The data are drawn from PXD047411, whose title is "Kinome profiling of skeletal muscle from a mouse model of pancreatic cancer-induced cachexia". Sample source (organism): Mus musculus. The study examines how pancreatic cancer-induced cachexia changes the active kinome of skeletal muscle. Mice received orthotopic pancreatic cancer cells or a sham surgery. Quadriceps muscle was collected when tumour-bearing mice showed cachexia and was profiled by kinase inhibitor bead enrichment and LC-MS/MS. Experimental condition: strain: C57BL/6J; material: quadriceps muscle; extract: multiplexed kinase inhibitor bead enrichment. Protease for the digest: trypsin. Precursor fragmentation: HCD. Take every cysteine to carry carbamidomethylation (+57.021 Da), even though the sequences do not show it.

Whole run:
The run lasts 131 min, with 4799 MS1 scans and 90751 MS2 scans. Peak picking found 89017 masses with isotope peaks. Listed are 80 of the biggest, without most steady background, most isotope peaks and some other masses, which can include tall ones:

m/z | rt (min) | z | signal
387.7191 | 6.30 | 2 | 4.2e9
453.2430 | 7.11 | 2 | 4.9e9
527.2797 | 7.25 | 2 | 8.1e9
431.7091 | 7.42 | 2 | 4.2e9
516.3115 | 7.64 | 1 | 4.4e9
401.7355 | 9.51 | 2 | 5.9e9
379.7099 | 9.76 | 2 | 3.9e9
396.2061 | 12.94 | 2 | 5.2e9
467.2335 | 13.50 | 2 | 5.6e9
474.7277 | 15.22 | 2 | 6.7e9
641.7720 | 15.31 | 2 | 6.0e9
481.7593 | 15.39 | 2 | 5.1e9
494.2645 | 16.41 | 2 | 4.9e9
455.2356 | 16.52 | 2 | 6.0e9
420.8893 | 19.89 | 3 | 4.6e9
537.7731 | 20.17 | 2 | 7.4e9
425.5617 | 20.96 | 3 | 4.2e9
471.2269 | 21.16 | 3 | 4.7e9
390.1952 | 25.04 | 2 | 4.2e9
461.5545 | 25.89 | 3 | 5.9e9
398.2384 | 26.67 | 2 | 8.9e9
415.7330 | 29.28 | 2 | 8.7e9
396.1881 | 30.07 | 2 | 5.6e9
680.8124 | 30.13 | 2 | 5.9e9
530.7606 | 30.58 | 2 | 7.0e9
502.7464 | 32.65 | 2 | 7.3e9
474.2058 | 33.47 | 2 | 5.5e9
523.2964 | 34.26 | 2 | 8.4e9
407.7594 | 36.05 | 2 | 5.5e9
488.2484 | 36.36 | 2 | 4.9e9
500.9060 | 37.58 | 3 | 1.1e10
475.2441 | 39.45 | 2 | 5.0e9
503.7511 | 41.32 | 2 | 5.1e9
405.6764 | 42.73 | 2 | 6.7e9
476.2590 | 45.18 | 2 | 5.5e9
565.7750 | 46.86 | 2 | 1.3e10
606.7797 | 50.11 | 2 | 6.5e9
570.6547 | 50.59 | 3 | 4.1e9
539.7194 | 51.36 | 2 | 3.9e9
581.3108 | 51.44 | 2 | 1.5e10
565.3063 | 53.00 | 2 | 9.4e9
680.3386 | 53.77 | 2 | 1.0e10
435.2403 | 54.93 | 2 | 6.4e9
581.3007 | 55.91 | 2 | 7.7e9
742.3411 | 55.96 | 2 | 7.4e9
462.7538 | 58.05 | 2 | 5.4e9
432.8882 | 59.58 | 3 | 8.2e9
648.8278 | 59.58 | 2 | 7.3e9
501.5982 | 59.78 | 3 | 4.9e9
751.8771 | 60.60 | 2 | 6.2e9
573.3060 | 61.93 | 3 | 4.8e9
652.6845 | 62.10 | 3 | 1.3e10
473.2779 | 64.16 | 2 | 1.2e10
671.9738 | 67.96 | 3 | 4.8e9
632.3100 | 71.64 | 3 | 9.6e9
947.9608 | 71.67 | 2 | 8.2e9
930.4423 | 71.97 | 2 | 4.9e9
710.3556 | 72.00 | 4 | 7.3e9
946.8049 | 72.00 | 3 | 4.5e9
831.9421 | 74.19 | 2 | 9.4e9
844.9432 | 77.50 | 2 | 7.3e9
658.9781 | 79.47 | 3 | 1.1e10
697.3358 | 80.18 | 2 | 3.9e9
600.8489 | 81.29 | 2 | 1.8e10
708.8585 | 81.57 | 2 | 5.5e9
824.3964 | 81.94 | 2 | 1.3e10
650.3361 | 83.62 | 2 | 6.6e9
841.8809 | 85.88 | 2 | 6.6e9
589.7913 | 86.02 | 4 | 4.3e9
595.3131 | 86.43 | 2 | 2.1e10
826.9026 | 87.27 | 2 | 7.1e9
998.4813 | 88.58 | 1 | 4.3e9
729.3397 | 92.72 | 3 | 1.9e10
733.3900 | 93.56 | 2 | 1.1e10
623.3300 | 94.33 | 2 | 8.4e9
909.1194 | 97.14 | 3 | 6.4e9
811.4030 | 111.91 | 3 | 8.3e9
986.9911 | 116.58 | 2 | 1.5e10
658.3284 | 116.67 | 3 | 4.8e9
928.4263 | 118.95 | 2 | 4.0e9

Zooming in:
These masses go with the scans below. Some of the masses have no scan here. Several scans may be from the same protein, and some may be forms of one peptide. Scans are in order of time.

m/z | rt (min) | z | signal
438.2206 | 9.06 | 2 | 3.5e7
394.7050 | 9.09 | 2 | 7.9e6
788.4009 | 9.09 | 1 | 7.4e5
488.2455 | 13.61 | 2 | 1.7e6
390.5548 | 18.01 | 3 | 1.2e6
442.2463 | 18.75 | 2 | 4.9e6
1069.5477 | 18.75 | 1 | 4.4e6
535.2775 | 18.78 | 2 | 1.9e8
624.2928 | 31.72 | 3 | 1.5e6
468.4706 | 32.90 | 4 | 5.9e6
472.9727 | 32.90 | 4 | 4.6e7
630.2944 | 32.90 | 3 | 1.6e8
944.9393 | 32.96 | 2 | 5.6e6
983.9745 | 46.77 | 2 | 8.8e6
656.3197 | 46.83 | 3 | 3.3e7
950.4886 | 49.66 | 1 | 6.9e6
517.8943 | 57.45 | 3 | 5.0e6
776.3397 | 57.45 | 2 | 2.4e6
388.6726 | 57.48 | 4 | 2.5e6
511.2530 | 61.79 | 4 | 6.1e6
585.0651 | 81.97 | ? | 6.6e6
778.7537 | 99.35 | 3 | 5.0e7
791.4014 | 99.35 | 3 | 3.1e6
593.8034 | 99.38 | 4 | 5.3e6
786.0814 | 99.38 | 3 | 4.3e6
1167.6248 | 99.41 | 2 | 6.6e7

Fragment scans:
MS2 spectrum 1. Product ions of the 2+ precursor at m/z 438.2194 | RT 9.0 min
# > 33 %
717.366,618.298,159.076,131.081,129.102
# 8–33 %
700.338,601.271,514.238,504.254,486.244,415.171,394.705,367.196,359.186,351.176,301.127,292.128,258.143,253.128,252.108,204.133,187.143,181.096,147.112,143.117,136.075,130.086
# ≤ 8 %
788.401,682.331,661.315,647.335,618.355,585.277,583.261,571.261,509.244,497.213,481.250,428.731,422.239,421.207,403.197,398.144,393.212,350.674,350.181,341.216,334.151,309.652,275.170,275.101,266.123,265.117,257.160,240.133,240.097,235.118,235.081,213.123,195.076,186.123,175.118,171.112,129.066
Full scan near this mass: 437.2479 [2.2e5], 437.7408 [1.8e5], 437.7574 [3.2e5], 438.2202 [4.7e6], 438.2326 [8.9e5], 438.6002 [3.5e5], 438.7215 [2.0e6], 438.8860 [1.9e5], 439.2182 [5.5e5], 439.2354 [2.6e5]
Call: SAVNHYGK, probability 0.99
Source protein: Titin (Ttn, A2ASS6)
Matched peaks:
m/z 129.10: y1-18
m/z 130.09: y1-17
m/z 131.08: a2
m/z 136.08: immonium Y
m/z 143.12: internal AV-28
m/z 147.11: y1
m/z 159.08: b2
m/z 171.11: internal AV
m/z 186.12: y2-18
m/z 204.13: y2
m/z 240.13: b3-18
m/z 252.11: internal NH
m/z 258.14: b3
m/z 301.13: internal HY
m/z 309.65: y5^2
m/z 350.67: y6-17^2
m/z 351.18: internal VNH
m/z 359.19: y6^2
m/z 367.20: y3
m/z 394.71: y7^2
m/z 415.17: internal NHY
m/z 481.25: a5
m/z 486.24: y4-18
m/z 504.25: y4
m/z 509.24: b5
m/z 514.24: internal VNHY
m/z 601.27: y5-17
m/z 618.30: y5
m/z 700.34: y6-17
m/z 717.37: y6
m/z 788.40: y7

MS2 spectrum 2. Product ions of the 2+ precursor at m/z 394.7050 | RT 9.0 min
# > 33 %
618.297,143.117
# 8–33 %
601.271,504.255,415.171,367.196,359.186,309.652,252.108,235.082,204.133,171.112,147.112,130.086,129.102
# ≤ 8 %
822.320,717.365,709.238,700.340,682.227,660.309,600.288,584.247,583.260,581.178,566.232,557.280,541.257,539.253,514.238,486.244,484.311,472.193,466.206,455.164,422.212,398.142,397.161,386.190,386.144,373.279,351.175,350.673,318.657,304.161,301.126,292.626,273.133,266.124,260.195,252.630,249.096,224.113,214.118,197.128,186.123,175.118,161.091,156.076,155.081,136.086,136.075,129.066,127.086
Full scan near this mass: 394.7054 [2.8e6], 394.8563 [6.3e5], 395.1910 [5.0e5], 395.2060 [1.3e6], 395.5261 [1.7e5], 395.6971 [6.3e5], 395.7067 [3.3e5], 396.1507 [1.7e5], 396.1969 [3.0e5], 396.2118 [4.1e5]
Compared with scan 1, this peptide measures about 87.03 Da lighter. The two peak together, so the shorter may have broken off the longer in the ion source. Shared peaks include scan 1's y1, y2, y3, y4, y5, y5^2, y6 and y6^2. Moved by the same mass: that scan's b3 to 171.11 (b2 here), b5 to 422.21 (b4 here).
Call: AVNHYGK, probability 0.99
Source protein: Titin (Ttn, A2ASS6)
Matched peaks:
m/z 129.10: y1-18
m/z 130.09: y1-17
m/z 136.08: immonium Y
m/z 143.12: a2
m/z 147.11: y1
m/z 171.11: b2
m/z 186.12: y2-18
m/z 204.13: y2
m/z 214.12: internal VN
m/z 224.11: internal NH-28
m/z 252.11: internal NH
m/z 252.63: y4^2
m/z 273.13: internal HY-28
m/z 301.13: internal HY
m/z 309.65: y5^2
m/z 350.67: y6-17^2
m/z 351.18: internal VNH
m/z 359.19: y6^2
m/z 367.20: y3
m/z 386.19: precursor-17^2
m/z 415.17: internal NHY
m/z 422.21: b4
m/z 472.19: internal NHYG
m/z 486.24: y4-18
m/z 504.26: y4
m/z 514.24: internal VNHY
m/z 601.27: y5-17
m/z 618.30: y5
m/z 700.34: y6-17
m/z 717.37: y6

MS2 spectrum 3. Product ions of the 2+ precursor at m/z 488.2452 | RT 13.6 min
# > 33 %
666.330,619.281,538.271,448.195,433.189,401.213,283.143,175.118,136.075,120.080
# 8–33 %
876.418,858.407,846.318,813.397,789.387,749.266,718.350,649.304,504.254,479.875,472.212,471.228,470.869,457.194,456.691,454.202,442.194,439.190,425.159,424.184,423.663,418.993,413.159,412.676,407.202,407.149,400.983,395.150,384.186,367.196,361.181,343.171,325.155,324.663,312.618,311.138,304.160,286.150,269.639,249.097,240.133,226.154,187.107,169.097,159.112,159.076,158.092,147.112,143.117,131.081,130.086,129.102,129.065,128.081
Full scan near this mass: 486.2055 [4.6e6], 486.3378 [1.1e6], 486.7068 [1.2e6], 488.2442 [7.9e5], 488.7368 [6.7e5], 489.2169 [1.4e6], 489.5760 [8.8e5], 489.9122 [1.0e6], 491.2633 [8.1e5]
Compared with scan 1, the neutral mass is about 100.05 Da heavier. The peaks in common include that scan's y1, y3 and y4. Moved by the same mass: that scan's y5 to 718.35 (y6 here).
Call: VSAVN[Deamidated]HYGK, probability 0.99
Source protein: Titin (Ttn, A2ASS6)
Matched peaks:
m/z 129.10: y1-18
m/z 130.09: y1-17
m/z 136.08: immonium Y
m/z 147.11: y1
m/z 159.11: a2
m/z 169.10: b2-18
m/z 187.11: b2
m/z 240.13: b3-18
m/z 367.20: y3
m/z 504.25: y4
m/z 619.28: y5
m/z 718.35: y6
m/z 789.39: y7
m/z 858.41: y8-18
m/z 876.42: y8

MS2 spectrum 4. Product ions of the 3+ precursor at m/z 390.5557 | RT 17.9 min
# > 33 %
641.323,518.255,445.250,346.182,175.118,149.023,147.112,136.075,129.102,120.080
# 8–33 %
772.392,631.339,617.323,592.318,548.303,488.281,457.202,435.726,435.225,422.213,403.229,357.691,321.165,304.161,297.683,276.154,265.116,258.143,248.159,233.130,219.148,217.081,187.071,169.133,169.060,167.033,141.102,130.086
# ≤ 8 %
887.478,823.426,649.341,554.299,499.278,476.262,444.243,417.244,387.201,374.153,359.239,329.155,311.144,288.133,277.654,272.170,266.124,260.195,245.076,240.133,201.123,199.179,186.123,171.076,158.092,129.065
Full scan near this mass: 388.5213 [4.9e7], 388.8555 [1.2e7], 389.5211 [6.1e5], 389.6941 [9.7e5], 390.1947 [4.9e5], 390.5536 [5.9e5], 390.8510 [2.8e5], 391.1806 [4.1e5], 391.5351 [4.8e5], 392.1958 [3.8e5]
Call: PGKPEISNVTK, probability 0.65
Source protein: Titin (Ttn, A2ASS6), if the peptide is right
Matched peaks:
m/z 129.10: y1-18
m/z 130.09: y1-17
m/z 147.11: y1
m/z 248.16: y2
m/z 387.20: y7-17^2
m/z 435.73: y8-17^2
m/z 444.24: y8^2
m/z 548.30: y5
m/z 823.43: b8
m/z 887.48: y8

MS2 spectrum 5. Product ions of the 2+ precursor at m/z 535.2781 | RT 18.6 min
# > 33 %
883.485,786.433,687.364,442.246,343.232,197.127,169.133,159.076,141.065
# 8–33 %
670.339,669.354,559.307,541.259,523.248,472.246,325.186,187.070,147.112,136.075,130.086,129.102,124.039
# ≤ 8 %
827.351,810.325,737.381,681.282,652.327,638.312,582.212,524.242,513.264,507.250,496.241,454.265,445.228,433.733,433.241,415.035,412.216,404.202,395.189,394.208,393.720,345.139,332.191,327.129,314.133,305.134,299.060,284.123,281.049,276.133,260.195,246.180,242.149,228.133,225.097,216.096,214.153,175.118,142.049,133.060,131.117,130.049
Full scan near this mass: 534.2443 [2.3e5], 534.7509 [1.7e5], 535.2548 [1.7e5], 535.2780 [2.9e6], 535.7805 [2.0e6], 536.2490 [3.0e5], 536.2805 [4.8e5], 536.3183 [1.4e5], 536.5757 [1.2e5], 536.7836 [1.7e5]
Call: GEPVQSEPVK, probability 0.99
Source protein: Titin (Ttn, A2ASS6)
Matched peaks:
m/z 129.10: y1-18
m/z 130.09: y1-17
m/z 147.11: y1
m/z 159.08: a2
m/z 169.13: internal PV-28
m/z 187.07: b2
m/z 197.13: internal PV
m/z 216.10: internal QS
m/z 228.13: internal VQ
m/z 246.18: y2
m/z 284.12: b3
m/z 314.13: internal SEP
m/z 325.19: internal PVQ
m/z 327.13: internal QSE-18
m/z 343.23: y3
m/z 345.14: internal QSE
m/z 393.72: y7^2
m/z 412.22: internal PVQS
m/z 433.24: y8-18^2
m/z 433.73: y8-17^2
m/z 442.25: y8^2
m/z 454.27: y4-18
m/z 541.26: internal PVQSE
m/z 559.31: y5
m/z 638.31: internal PVQSEP
m/z 669.35: y6-18
m/z 670.34: y6-17
m/z 687.36: y6
m/z 786.43: y7
m/z 883.49: y8

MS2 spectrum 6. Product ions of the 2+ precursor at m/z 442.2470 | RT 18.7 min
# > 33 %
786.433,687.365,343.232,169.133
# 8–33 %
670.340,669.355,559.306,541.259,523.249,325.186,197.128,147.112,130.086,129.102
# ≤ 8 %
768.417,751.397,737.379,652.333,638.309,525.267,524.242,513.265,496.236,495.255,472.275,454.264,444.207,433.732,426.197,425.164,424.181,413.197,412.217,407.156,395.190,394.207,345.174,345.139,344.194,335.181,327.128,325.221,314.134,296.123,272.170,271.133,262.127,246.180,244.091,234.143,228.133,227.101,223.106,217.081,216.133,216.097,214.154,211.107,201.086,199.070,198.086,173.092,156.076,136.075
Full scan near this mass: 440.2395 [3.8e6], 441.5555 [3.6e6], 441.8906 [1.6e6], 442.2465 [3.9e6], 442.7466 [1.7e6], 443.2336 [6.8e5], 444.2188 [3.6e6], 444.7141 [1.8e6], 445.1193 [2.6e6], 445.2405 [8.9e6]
Against scan 5, this peptide measures about 186.06 Da lighter. The two peak together, so the shorter may have broken off the longer in the ion source. Shared peaks include scan 5's y1, y2, y3, y5, y6 and y7.
Call: PVQSEPVK, probability 0.99
Source protein: Titin (Ttn, A2ASS6)
Matched peaks:
m/z 129.10: y1-18
m/z 130.09: y1-17
m/z 147.11: y1
m/z 169.13: a2
m/z 197.13: b2
m/z 198.09: internal QS-18
m/z 199.07: internal SE-18
m/z 216.10: internal QS
m/z 217.08: internal SE
m/z 227.10: internal EP
m/z 228.13: internal VQ
m/z 246.18: y2
m/z 296.12: internal SEP-18
m/z 314.13: internal SEP
m/z 325.19: b3
m/z 325.22: y3-18
m/z 327.13: internal QSE-18
m/z 335.18: y6-18^2
m/z 343.23: y3
m/z 345.14: internal QSE
m/z 394.21: b4-18
m/z 395.19: b4-17
m/z 412.22: b4
m/z 433.73: precursor-17^2
m/z 444.21: internal VQSE
m/z 454.26: y4-18
m/z 472.28: y4
m/z 513.27: a5
m/z 523.25: b5-18
m/z 541.26: b5
m/z 559.31: y5
m/z 638.31: b6
m/z 669.36: y6-18
m/z 670.34: y6-17
m/z 687.37: y6
m/z 737.38: b7
m/z 768.42: y7-18
m/z 786.43: y7

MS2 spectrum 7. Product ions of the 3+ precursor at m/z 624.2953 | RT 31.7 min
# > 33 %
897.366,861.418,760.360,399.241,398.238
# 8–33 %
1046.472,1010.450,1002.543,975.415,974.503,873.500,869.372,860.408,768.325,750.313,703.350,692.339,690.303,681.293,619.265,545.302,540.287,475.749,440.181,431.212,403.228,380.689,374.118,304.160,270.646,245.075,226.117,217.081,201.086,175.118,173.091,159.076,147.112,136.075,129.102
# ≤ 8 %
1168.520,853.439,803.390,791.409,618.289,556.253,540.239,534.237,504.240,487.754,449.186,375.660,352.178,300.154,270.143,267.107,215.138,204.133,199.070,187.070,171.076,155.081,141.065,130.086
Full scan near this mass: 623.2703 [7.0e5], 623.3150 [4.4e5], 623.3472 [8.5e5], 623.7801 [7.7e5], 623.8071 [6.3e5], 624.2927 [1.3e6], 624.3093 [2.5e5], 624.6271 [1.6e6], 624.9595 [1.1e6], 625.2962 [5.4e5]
Call: RPTDD[Dehydrated]GGSEITGYHVER, probability 0.35; or RPTD[Dehydrated]DGGSEITGYHVER, probability 0.35; or RPT[Dehydrated]DDGGSEITGYHVER, probability 0.20
Source protein: Titin (Ttn, A2ASS6)
Matched peaks for the leading candidate:
m/z 136.08: immonium Y
m/z 141.07: internal TG-18
m/z 159.08: internal TG
m/z 175.12: y1
m/z 199.07: internal TD-18
m/z 215.14: internal IT
m/z 217.08: internal TD
m/z 270.65: y4^2
m/z 304.16: y2
m/z 352.18: y5^2
m/z 375.66: b8-18^2
m/z 380.69: y6^2
m/z 403.23: y3
m/z 431.21: y7^2
m/z 440.18: b9-18^2
m/z 449.19: b9^2
m/z 487.75: y8^2
m/z 540.29: y4
m/z 556.25: b11^2
m/z 618.29: precursor-18^3
m/z 681.29: b7
m/z 703.35: y5
m/z 750.31: b8-18
m/z 768.33: b8
m/z 861.42: y7
m/z 869.37: a9
m/z 897.37: b9
m/z 974.50: y8
m/z 1010.45: b10
m/z 1168.52: b12

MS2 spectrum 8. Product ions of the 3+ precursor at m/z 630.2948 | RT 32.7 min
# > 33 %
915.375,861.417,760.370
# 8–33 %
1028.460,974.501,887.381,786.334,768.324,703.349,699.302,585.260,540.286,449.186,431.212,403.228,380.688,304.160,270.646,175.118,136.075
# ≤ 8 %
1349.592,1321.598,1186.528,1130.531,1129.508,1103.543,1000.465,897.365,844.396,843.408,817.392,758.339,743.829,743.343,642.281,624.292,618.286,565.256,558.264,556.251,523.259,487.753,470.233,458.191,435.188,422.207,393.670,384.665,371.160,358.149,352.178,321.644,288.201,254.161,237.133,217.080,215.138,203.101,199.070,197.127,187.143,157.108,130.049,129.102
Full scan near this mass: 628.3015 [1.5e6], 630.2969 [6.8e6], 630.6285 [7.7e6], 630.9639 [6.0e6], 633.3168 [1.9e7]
Call: RPTDDGGSEITGYHVER, probability 0.99
Source protein: Titin (Ttn, A2ASS6)
Matched peaks:
m/z 136.08: immonium Y
m/z 157.11: y1-18
m/z 175.12: y1
m/z 187.14: internal IT-28
m/z 197.13: internal IT-18
m/z 199.07: internal TD-18
m/z 215.14: internal IT
m/z 217.08: internal TD
m/z 237.13: b2-17
m/z 254.16: b2
m/z 270.65: y4^2
m/z 304.16: y2
m/z 321.64: b6^2
m/z 352.18: y5^2
m/z 358.15: internal GYH
m/z 380.69: y6^2
m/z 384.67: b8-18^2
m/z 393.67: b8^2
m/z 403.23: y3
m/z 422.21: y7-18^2
m/z 431.21: y7^2
m/z 449.19: b9-18^2
m/z 458.19: b9^2
m/z 470.23: b4
m/z 487.75: y8^2
m/z 523.26: y4-17
m/z 540.29: y4
m/z 556.25: b11-18^2
m/z 565.26: b11^2
m/z 585.26: b5
m/z 624.29: precursor-18^3
m/z 642.28: b6
m/z 699.30: b7
m/z 703.35: y5
m/z 743.34: y6-17
m/z 743.83: b14^2
m/z 758.34: a8
m/z 760.37: y6
m/z 768.32: b8-18
m/z 786.33: b8
m/z 843.41: y7-18
m/z 844.40: y7-17
m/z 861.42: y7
m/z 887.38: a9
m/z 897.37: b9-18
m/z 915.38: b9
m/z 974.50: y8
m/z 1000.47: a10
m/z 1028.46: b10
m/z 1103.54: y9
m/z 1129.51: b11
m/z 1186.53: b12
m/z 1321.60: a13
m/z 1349.59: b13

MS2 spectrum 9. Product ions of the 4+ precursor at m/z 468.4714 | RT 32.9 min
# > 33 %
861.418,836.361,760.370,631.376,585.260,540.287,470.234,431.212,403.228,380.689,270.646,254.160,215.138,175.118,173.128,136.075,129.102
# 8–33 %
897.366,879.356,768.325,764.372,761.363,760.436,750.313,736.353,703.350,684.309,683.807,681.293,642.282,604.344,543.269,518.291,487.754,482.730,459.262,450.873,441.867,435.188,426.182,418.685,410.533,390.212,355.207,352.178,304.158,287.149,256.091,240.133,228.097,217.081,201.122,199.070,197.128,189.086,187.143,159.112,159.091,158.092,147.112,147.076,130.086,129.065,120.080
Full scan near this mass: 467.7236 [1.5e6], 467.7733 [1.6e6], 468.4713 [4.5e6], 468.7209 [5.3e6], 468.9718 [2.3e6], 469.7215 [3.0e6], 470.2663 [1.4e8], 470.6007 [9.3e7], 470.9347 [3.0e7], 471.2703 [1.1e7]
Against scan 8, this peptide measures about 18.01 Da lighter. Shared peaks include that scan's y4^2, y5, y5^2, y6, y6^2, y7, y7^2 and y8^2. Moved by the same mass: that scan's b8 to 768.33, b9 to 897.37.
Call: RPTDDGGS[Dehydrated]EITGYHVER, probability 0.60; or RPTDDGGSE[Dehydrated]ITGYHVER, probability 0.20
Source protein: Titin (Ttn, A2ASS6), if the peptide is right
Matched peaks for the leading candidate:
m/z 136.08: immonium Y
m/z 158.09: y1-17
m/z 175.12: y1
m/z 187.14: internal IT-28
m/z 189.09: internal TD-28
m/z 197.13: internal IT-18
m/z 199.07: internal S[Dehydrated]E
m/z 215.14: internal IT
m/z 217.08: internal TD
m/z 254.16: b2
m/z 256.09: internal GS[Dehydrated]E
m/z 270.65: y4^2
m/z 304.16: y2
m/z 352.18: y5^2
m/z 355.21: b3
m/z 380.69: y6^2
m/z 403.23: y3
m/z 410.53: y11^3
m/z 431.21: y7^2
m/z 470.23: b4
m/z 487.75: y8^2
m/z 540.29: y4
m/z 543.27: y9-18^2
m/z 585.26: b5
m/z 642.28: b6
m/z 681.29: b7-18
m/z 703.35: y5
m/z 750.31: b8-18
m/z 760.37: y6
m/z 768.33: b8
m/z 861.42: y7
m/z 879.36: b9-18
m/z 897.37: b9

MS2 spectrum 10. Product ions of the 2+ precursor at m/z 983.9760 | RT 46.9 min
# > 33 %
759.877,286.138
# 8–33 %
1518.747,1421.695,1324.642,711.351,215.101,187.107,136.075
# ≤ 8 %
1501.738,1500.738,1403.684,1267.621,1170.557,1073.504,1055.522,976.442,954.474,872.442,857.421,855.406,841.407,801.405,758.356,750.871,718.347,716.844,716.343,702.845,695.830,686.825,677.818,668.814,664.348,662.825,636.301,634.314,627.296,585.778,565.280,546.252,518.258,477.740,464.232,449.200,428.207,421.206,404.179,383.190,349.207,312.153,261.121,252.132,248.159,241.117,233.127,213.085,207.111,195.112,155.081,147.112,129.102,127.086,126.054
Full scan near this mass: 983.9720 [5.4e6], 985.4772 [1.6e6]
Call: DVAYPPGPPSNAHVTDTTK, probability 0.99
Source protein: Titin (Ttn, A2ASS6)
Matched peaks:
m/z 127.09: internal PG-28
m/z 129.10: y1-18
m/z 136.08: immonium Y
m/z 147.11: y1
m/z 155.08: internal PG
m/z 187.11: a2
m/z 195.11: internal PP
m/z 215.10: b2
m/z 233.13: internal YP-28
m/z 248.16: y2
m/z 252.13: internal PPG
m/z 261.12: internal YP
m/z 286.14: b3
m/z 349.21: y3
m/z 421.21: a4
m/z 449.20: b4
m/z 464.23: y4
m/z 518.26: a5
m/z 546.25: b5
m/z 565.28: y5
m/z 634.31: y12^2
m/z 662.83: y13^2
m/z 664.35: y6
m/z 711.35: y14^2
m/z 750.87: y15-18^2
m/z 759.88: y15^2
m/z 801.41: y7
m/z 841.41: y16^2
m/z 872.44: y8
m/z 1267.62: y12
m/z 1324.64: y13
m/z 1403.68: y14-18
m/z 1421.70: y14
m/z 1500.74: y15-18
m/z 1501.74: y15-18 isotope
m/z 1518.75: y15

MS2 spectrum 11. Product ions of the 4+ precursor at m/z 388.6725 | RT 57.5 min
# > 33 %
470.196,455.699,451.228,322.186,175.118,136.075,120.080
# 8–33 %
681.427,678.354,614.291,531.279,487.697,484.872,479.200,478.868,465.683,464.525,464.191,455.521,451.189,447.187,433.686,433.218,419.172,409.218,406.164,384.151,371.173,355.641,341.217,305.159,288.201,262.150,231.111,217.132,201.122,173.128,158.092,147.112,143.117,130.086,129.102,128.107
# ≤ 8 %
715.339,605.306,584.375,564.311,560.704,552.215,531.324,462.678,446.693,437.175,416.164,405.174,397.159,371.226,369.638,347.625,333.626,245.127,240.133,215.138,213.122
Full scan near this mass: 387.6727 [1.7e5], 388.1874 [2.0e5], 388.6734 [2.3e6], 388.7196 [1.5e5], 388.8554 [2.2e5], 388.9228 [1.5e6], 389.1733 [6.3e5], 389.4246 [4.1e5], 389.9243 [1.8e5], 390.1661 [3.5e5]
Call: VTGLQEGNTYEFR with a calcium ion in place of two protons (+37.947 Da); the site is not settled, probability 0.90
Source protein: Titin (Ttn, A2ASS6)
Matched peaks:
m/z 120.08: immonium F
m/z 136.08: immonium Y
m/z 158.09: y1-17
m/z 173.13: a2
m/z 175.12: y1
m/z 201.12: b2
m/z 240.13: b3-18
m/z 305.16: y2-17
m/z 322.19: y2
m/z 371.23: b4
m/z 433.22: y3-18
m/z 451.23: y3
m/z 614.29: y4
m/z 715.34: y5

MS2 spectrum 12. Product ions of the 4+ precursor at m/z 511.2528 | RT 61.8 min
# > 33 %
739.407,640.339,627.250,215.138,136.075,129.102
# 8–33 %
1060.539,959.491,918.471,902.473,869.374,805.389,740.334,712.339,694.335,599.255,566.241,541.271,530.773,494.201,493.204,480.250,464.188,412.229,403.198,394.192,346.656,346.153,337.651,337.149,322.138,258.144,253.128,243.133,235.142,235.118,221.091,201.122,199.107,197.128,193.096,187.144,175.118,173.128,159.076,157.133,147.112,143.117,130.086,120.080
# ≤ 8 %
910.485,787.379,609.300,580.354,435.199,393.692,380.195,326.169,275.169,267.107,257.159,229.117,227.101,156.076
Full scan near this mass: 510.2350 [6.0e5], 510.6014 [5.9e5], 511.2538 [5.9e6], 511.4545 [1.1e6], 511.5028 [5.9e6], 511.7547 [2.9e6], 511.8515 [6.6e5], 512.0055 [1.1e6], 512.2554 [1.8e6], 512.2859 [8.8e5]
Call: PHYDGGLEITGYVVEHQK, probability 0.99
Source protein: Titin (Ttn, A2ASS6)
Matched peaks:
m/z 129.10: y1-18
m/z 130.09: y1-17
m/z 136.08: immonium Y
m/z 147.11: y1
m/z 159.08: internal TG
m/z 187.14: internal IT-28
m/z 193.10: internal GY-28
m/z 197.13: internal IT-18
m/z 201.12: internal VE-28
m/z 215.14: internal IT
m/z 221.09: internal GY
m/z 229.12: internal VE
m/z 235.12: b2
m/z 243.13: internal LE
m/z 257.16: y2-18
m/z 258.14: y2-17
m/z 267.11: internal EH
m/z 275.17: y2
m/z 322.14: internal TGY
m/z 412.23: y3
m/z 480.25: y8^2
m/z 530.77: y9^2
m/z 541.27: y4
m/z 599.26: a6
m/z 627.25: b6
m/z 640.34: y5
m/z 712.34: a7
m/z 739.41: y6
m/z 740.33: b7
m/z 869.37: b8
m/z 902.47: y7
m/z 959.49: y8
m/z 1060.54: y9

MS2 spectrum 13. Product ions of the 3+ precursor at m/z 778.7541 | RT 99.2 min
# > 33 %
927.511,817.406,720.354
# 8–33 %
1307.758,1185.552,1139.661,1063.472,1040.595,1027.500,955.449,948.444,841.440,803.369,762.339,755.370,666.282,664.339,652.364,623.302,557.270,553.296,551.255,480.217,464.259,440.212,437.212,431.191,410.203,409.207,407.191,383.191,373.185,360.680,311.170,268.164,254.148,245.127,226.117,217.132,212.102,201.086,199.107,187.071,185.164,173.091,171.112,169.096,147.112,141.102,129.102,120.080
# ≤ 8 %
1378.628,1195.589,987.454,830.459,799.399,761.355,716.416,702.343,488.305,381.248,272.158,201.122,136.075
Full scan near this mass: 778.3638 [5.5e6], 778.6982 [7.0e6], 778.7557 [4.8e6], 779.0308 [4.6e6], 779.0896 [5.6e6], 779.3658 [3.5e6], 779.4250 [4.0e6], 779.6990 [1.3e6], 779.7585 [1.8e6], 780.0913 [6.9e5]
Call: ISAINDAGVGEPAVIPNVEIVEK, probability 0.99
Source protein: Titin (Ttn, A2ASS6)
Matched peaks:
m/z 129.10: y1-18
m/z 147.11: y1
m/z 201.12: b2
m/z 254.15: b3-18
m/z 268.16: internal PAV
m/z 272.16: b3
m/z 311.17: internal PNV
m/z 381.25: internal PAVI
m/z 383.19: internal VGEP
m/z 440.21: internal PNVE
m/z 464.26: y8^2
m/z 488.31: y4
m/z 553.30: internal PNVEI
m/z 652.36: internal PNVEIV
m/z 716.42: y6
m/z 830.46: y7
m/z 841.44: b9
m/z 927.51: y8
m/z 1027.50: b11
m/z 1040.60: y9
m/z 1139.66: y10
m/z 1195.59: b13
m/z 1307.76: y12
Probable second peptide in the scan: AEPTPSPQFPFADMPPPDTYK (3+), giving b2 201.09, y5 623.30, y6 720.35, y7 817.41, y8 948.44, b9 955.45, y9 1063.47, y12 1378.63

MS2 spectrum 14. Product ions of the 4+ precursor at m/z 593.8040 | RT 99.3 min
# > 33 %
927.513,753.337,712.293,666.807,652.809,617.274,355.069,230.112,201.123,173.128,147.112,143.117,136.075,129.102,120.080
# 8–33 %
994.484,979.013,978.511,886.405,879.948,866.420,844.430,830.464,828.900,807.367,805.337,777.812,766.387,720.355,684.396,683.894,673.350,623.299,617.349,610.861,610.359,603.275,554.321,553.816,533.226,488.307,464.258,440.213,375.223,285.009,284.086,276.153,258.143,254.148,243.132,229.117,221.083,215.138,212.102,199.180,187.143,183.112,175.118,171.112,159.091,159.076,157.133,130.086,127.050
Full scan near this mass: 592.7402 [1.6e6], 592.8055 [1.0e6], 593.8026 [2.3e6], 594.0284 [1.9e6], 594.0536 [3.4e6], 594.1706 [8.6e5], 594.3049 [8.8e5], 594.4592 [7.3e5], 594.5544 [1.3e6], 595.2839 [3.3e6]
Against scan 13, this peptide measures about 37.95 Da heavier. The peaks in common include that scan's b2, y1, y4, y7, y8 and y8^2.
Call: ISAINDAGVGEPAVIPNVEIVEK with a calcium ion in place of two protons (+37.947 Da); the site is not settled, probability 0.90
Source protein: Titin (Ttn, A2ASS6)
Matched peaks:
m/z 129.10: y1-18
m/z 130.09: y1-17
m/z 147.11: y1
m/z 173.13: a2
m/z 183.11: b2-18
m/z 201.12: b2
m/z 254.15: b3-18
m/z 258.14: y2-18
m/z 276.15: y2
m/z 375.22: y3
m/z 440.21: internal PNVE
m/z 464.26: y8^2
m/z 488.31: y4
m/z 617.35: y5
m/z 766.39: y14^2
m/z 830.46: y7
m/z 844.43: y16^2
m/z 879.95: y17^2
m/z 927.51: y8
m/z 994.48: y19^2

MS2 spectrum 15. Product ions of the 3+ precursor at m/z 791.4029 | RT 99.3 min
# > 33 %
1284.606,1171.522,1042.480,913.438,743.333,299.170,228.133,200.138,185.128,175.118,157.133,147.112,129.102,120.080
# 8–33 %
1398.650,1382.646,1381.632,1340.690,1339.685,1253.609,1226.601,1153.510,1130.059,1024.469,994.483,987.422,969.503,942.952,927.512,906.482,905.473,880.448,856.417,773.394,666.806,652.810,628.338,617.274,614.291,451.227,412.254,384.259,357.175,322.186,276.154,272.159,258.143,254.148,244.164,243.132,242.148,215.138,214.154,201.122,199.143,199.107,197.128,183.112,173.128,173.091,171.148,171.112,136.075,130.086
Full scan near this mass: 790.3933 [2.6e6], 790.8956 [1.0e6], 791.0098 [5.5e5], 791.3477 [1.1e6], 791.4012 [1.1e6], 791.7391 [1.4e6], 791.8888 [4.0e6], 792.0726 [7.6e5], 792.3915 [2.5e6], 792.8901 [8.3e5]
Call: ISAINDAGVGEPAVIPNVEIVEK plus a calcium ion in place of two protons (+37.947 Da), site not determined, probability 0.40
Source protein: Titin (Ttn, A2ASS6), if the peptide is right
Matched peaks:
m/z 129.10: y1-18
m/z 130.09: y1-17
m/z 147.11: y1
m/z 173.13: a2
m/z 183.11: b2-18
m/z 201.12: b2
m/z 244.16: a3
m/z 254.15: b3-18
m/z 258.14: y2-18
m/z 272.16: b3
m/z 276.15: y2
m/z 880.45: b10-18
m/z 927.51: y8
m/z 994.48: y19^2
m/z 1130.06: y22^2

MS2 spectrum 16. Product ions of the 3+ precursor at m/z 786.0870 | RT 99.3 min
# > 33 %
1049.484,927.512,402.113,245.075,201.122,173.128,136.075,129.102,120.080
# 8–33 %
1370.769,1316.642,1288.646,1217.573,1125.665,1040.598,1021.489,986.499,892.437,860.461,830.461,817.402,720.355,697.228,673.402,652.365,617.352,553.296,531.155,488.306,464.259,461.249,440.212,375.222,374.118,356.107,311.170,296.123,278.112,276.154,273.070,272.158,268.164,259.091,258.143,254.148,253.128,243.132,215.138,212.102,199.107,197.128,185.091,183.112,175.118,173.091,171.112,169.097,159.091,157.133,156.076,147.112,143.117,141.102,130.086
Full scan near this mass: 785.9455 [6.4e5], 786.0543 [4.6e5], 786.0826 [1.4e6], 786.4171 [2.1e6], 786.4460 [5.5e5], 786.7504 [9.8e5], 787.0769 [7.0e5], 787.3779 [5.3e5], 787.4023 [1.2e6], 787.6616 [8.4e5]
Against scan 13, the neutral mass is about 22.00 Da heavier. Shared peaks include scan 13's b2, b3, y1, y4, y7, y8, y8^2 and y9. Shifted by that mass: that scan's b11 to 1049.48, b13 to 1217.57.
Call: ISAINDAGVGEPAVIPNVEIVEK plus a sodium ion in place of a proton (+21.982 Da), site not determined, probability 0.90
Source protein: Titin (Ttn, A2ASS6)
Matched peaks:
m/z 129.10: y1-18
m/z 130.09: y1-17
m/z 141.10: internal PA-28
m/z 143.12: internal AV-28
m/z 147.11: y1
m/z 169.10: internal PA
m/z 171.11: internal AV
m/z 173.13: a2
m/z 183.11: b2-18
m/z 201.12: b2
m/z 212.10: internal PN
m/z 215.14: internal EI-28
m/z 243.13: internal EI
m/z 254.15: b3-18
m/z 258.14: y2-18
m/z 268.16: internal PAV
m/z 272.16: b3
m/z 276.15: y2
m/z 311.17: internal PNV
m/z 375.22: y3
m/z 440.21: internal PNVE
m/z 464.26: y8^2
m/z 488.31: y4
m/z 553.30: internal PNVEI
m/z 617.35: y5
m/z 652.37: internal PNVEIV
m/z 830.46: y7
m/z 927.51: y8
m/z 986.50: y19^2
m/z 1021.49: a11
m/z 1040.60: y9
m/z 1049.48: b11
m/z 1217.57: b13
m/z 1288.65: a14
m/z 1316.64: b14

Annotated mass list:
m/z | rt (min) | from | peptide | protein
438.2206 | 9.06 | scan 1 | SAVNHYGK | Ttn
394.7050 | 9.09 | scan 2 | AVNHYGK | Ttn
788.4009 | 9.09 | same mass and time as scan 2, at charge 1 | AVNHYGK | Ttn
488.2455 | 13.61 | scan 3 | VSAVN[Deamidated]HYGK | Ttn
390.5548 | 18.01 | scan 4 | PGKPEISNVTK (uncertain) | Ttn, if the peptide is right
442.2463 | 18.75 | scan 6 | PVQSEPVK | Ttn
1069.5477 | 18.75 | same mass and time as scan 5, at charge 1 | GEPVQSEPVK | Ttn
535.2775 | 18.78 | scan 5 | GEPVQSEPVK | Ttn
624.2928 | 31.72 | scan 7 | RPTDD[Dehydrated]GGSEITGYHVER (site uncertain) | Ttn
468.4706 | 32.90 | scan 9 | RPTDDGGS[Dehydrated]EITGYHVER (uncertain) | Ttn, if the peptide is right
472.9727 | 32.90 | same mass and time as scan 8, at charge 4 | RPTDDGGSEITGYHVER | Ttn
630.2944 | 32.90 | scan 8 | RPTDDGGSEITGYHVER | Ttn
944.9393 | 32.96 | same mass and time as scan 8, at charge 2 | RPTDDGGSEITGYHVER | Ttn
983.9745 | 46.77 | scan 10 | DVAYPPGPPSNAHVTDTTK | Ttn
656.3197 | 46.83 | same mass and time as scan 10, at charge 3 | DVAYPPGPPSNAHVTDTTK | Ttn
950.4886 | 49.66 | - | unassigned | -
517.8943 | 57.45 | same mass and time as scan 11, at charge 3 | VTGLQEGNTYEFR with a calcium ion in place of two protons (+37.947 Da); the site is not settled | Ttn
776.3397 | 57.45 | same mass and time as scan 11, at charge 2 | VTGLQEGNTYEFR with a calcium ion in place of two protons (+37.947 Da) (unlocalised) | Ttn
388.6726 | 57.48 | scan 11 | VTGLQEGNTYEFR with a calcium ion in place of two protons (+37.947 Da); the site is not settled | Ttn
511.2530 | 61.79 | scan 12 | PHYDGGLEITGYVVEHQK | Ttn
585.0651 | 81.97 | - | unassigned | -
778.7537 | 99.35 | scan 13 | ISAINDAGVGEPAVIPNVEIVEK | Ttn
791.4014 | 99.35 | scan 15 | ISAINDAGVGEPAVIPNVEIVEK plus a calcium ion in place of two protons (+37.947 Da), site not determined (only a guess) | Ttn, if the peptide is right
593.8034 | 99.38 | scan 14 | ISAINDAGVGEPAVIPNVEIVEK, carrying a calcium ion in place of two protons (+37.947 Da) at an undetermined site | Ttn
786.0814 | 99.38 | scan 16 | ISAINDAGVGEPAVIPNVEIVEK with a sodium ion in place of a proton (+21.982 Da); the site is not settled | Ttn
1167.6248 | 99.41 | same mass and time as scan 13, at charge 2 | ISAINDAGVGEPAVIPNVEIVEK | Ttn

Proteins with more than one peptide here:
- Scans 1, 2, 3, 5, 6, 7, 8, 10, 11, 12, 13, 14 and 16: 10 peptides of Titin (Ttn, A2ASS6). These scans cover residues 22335-22353, 22383-22399, 22422-22434, 22457-22475, 22485-22502 and 22537-22559 of its 35213 residues. Scans 4, 9 and 15 may belong here too.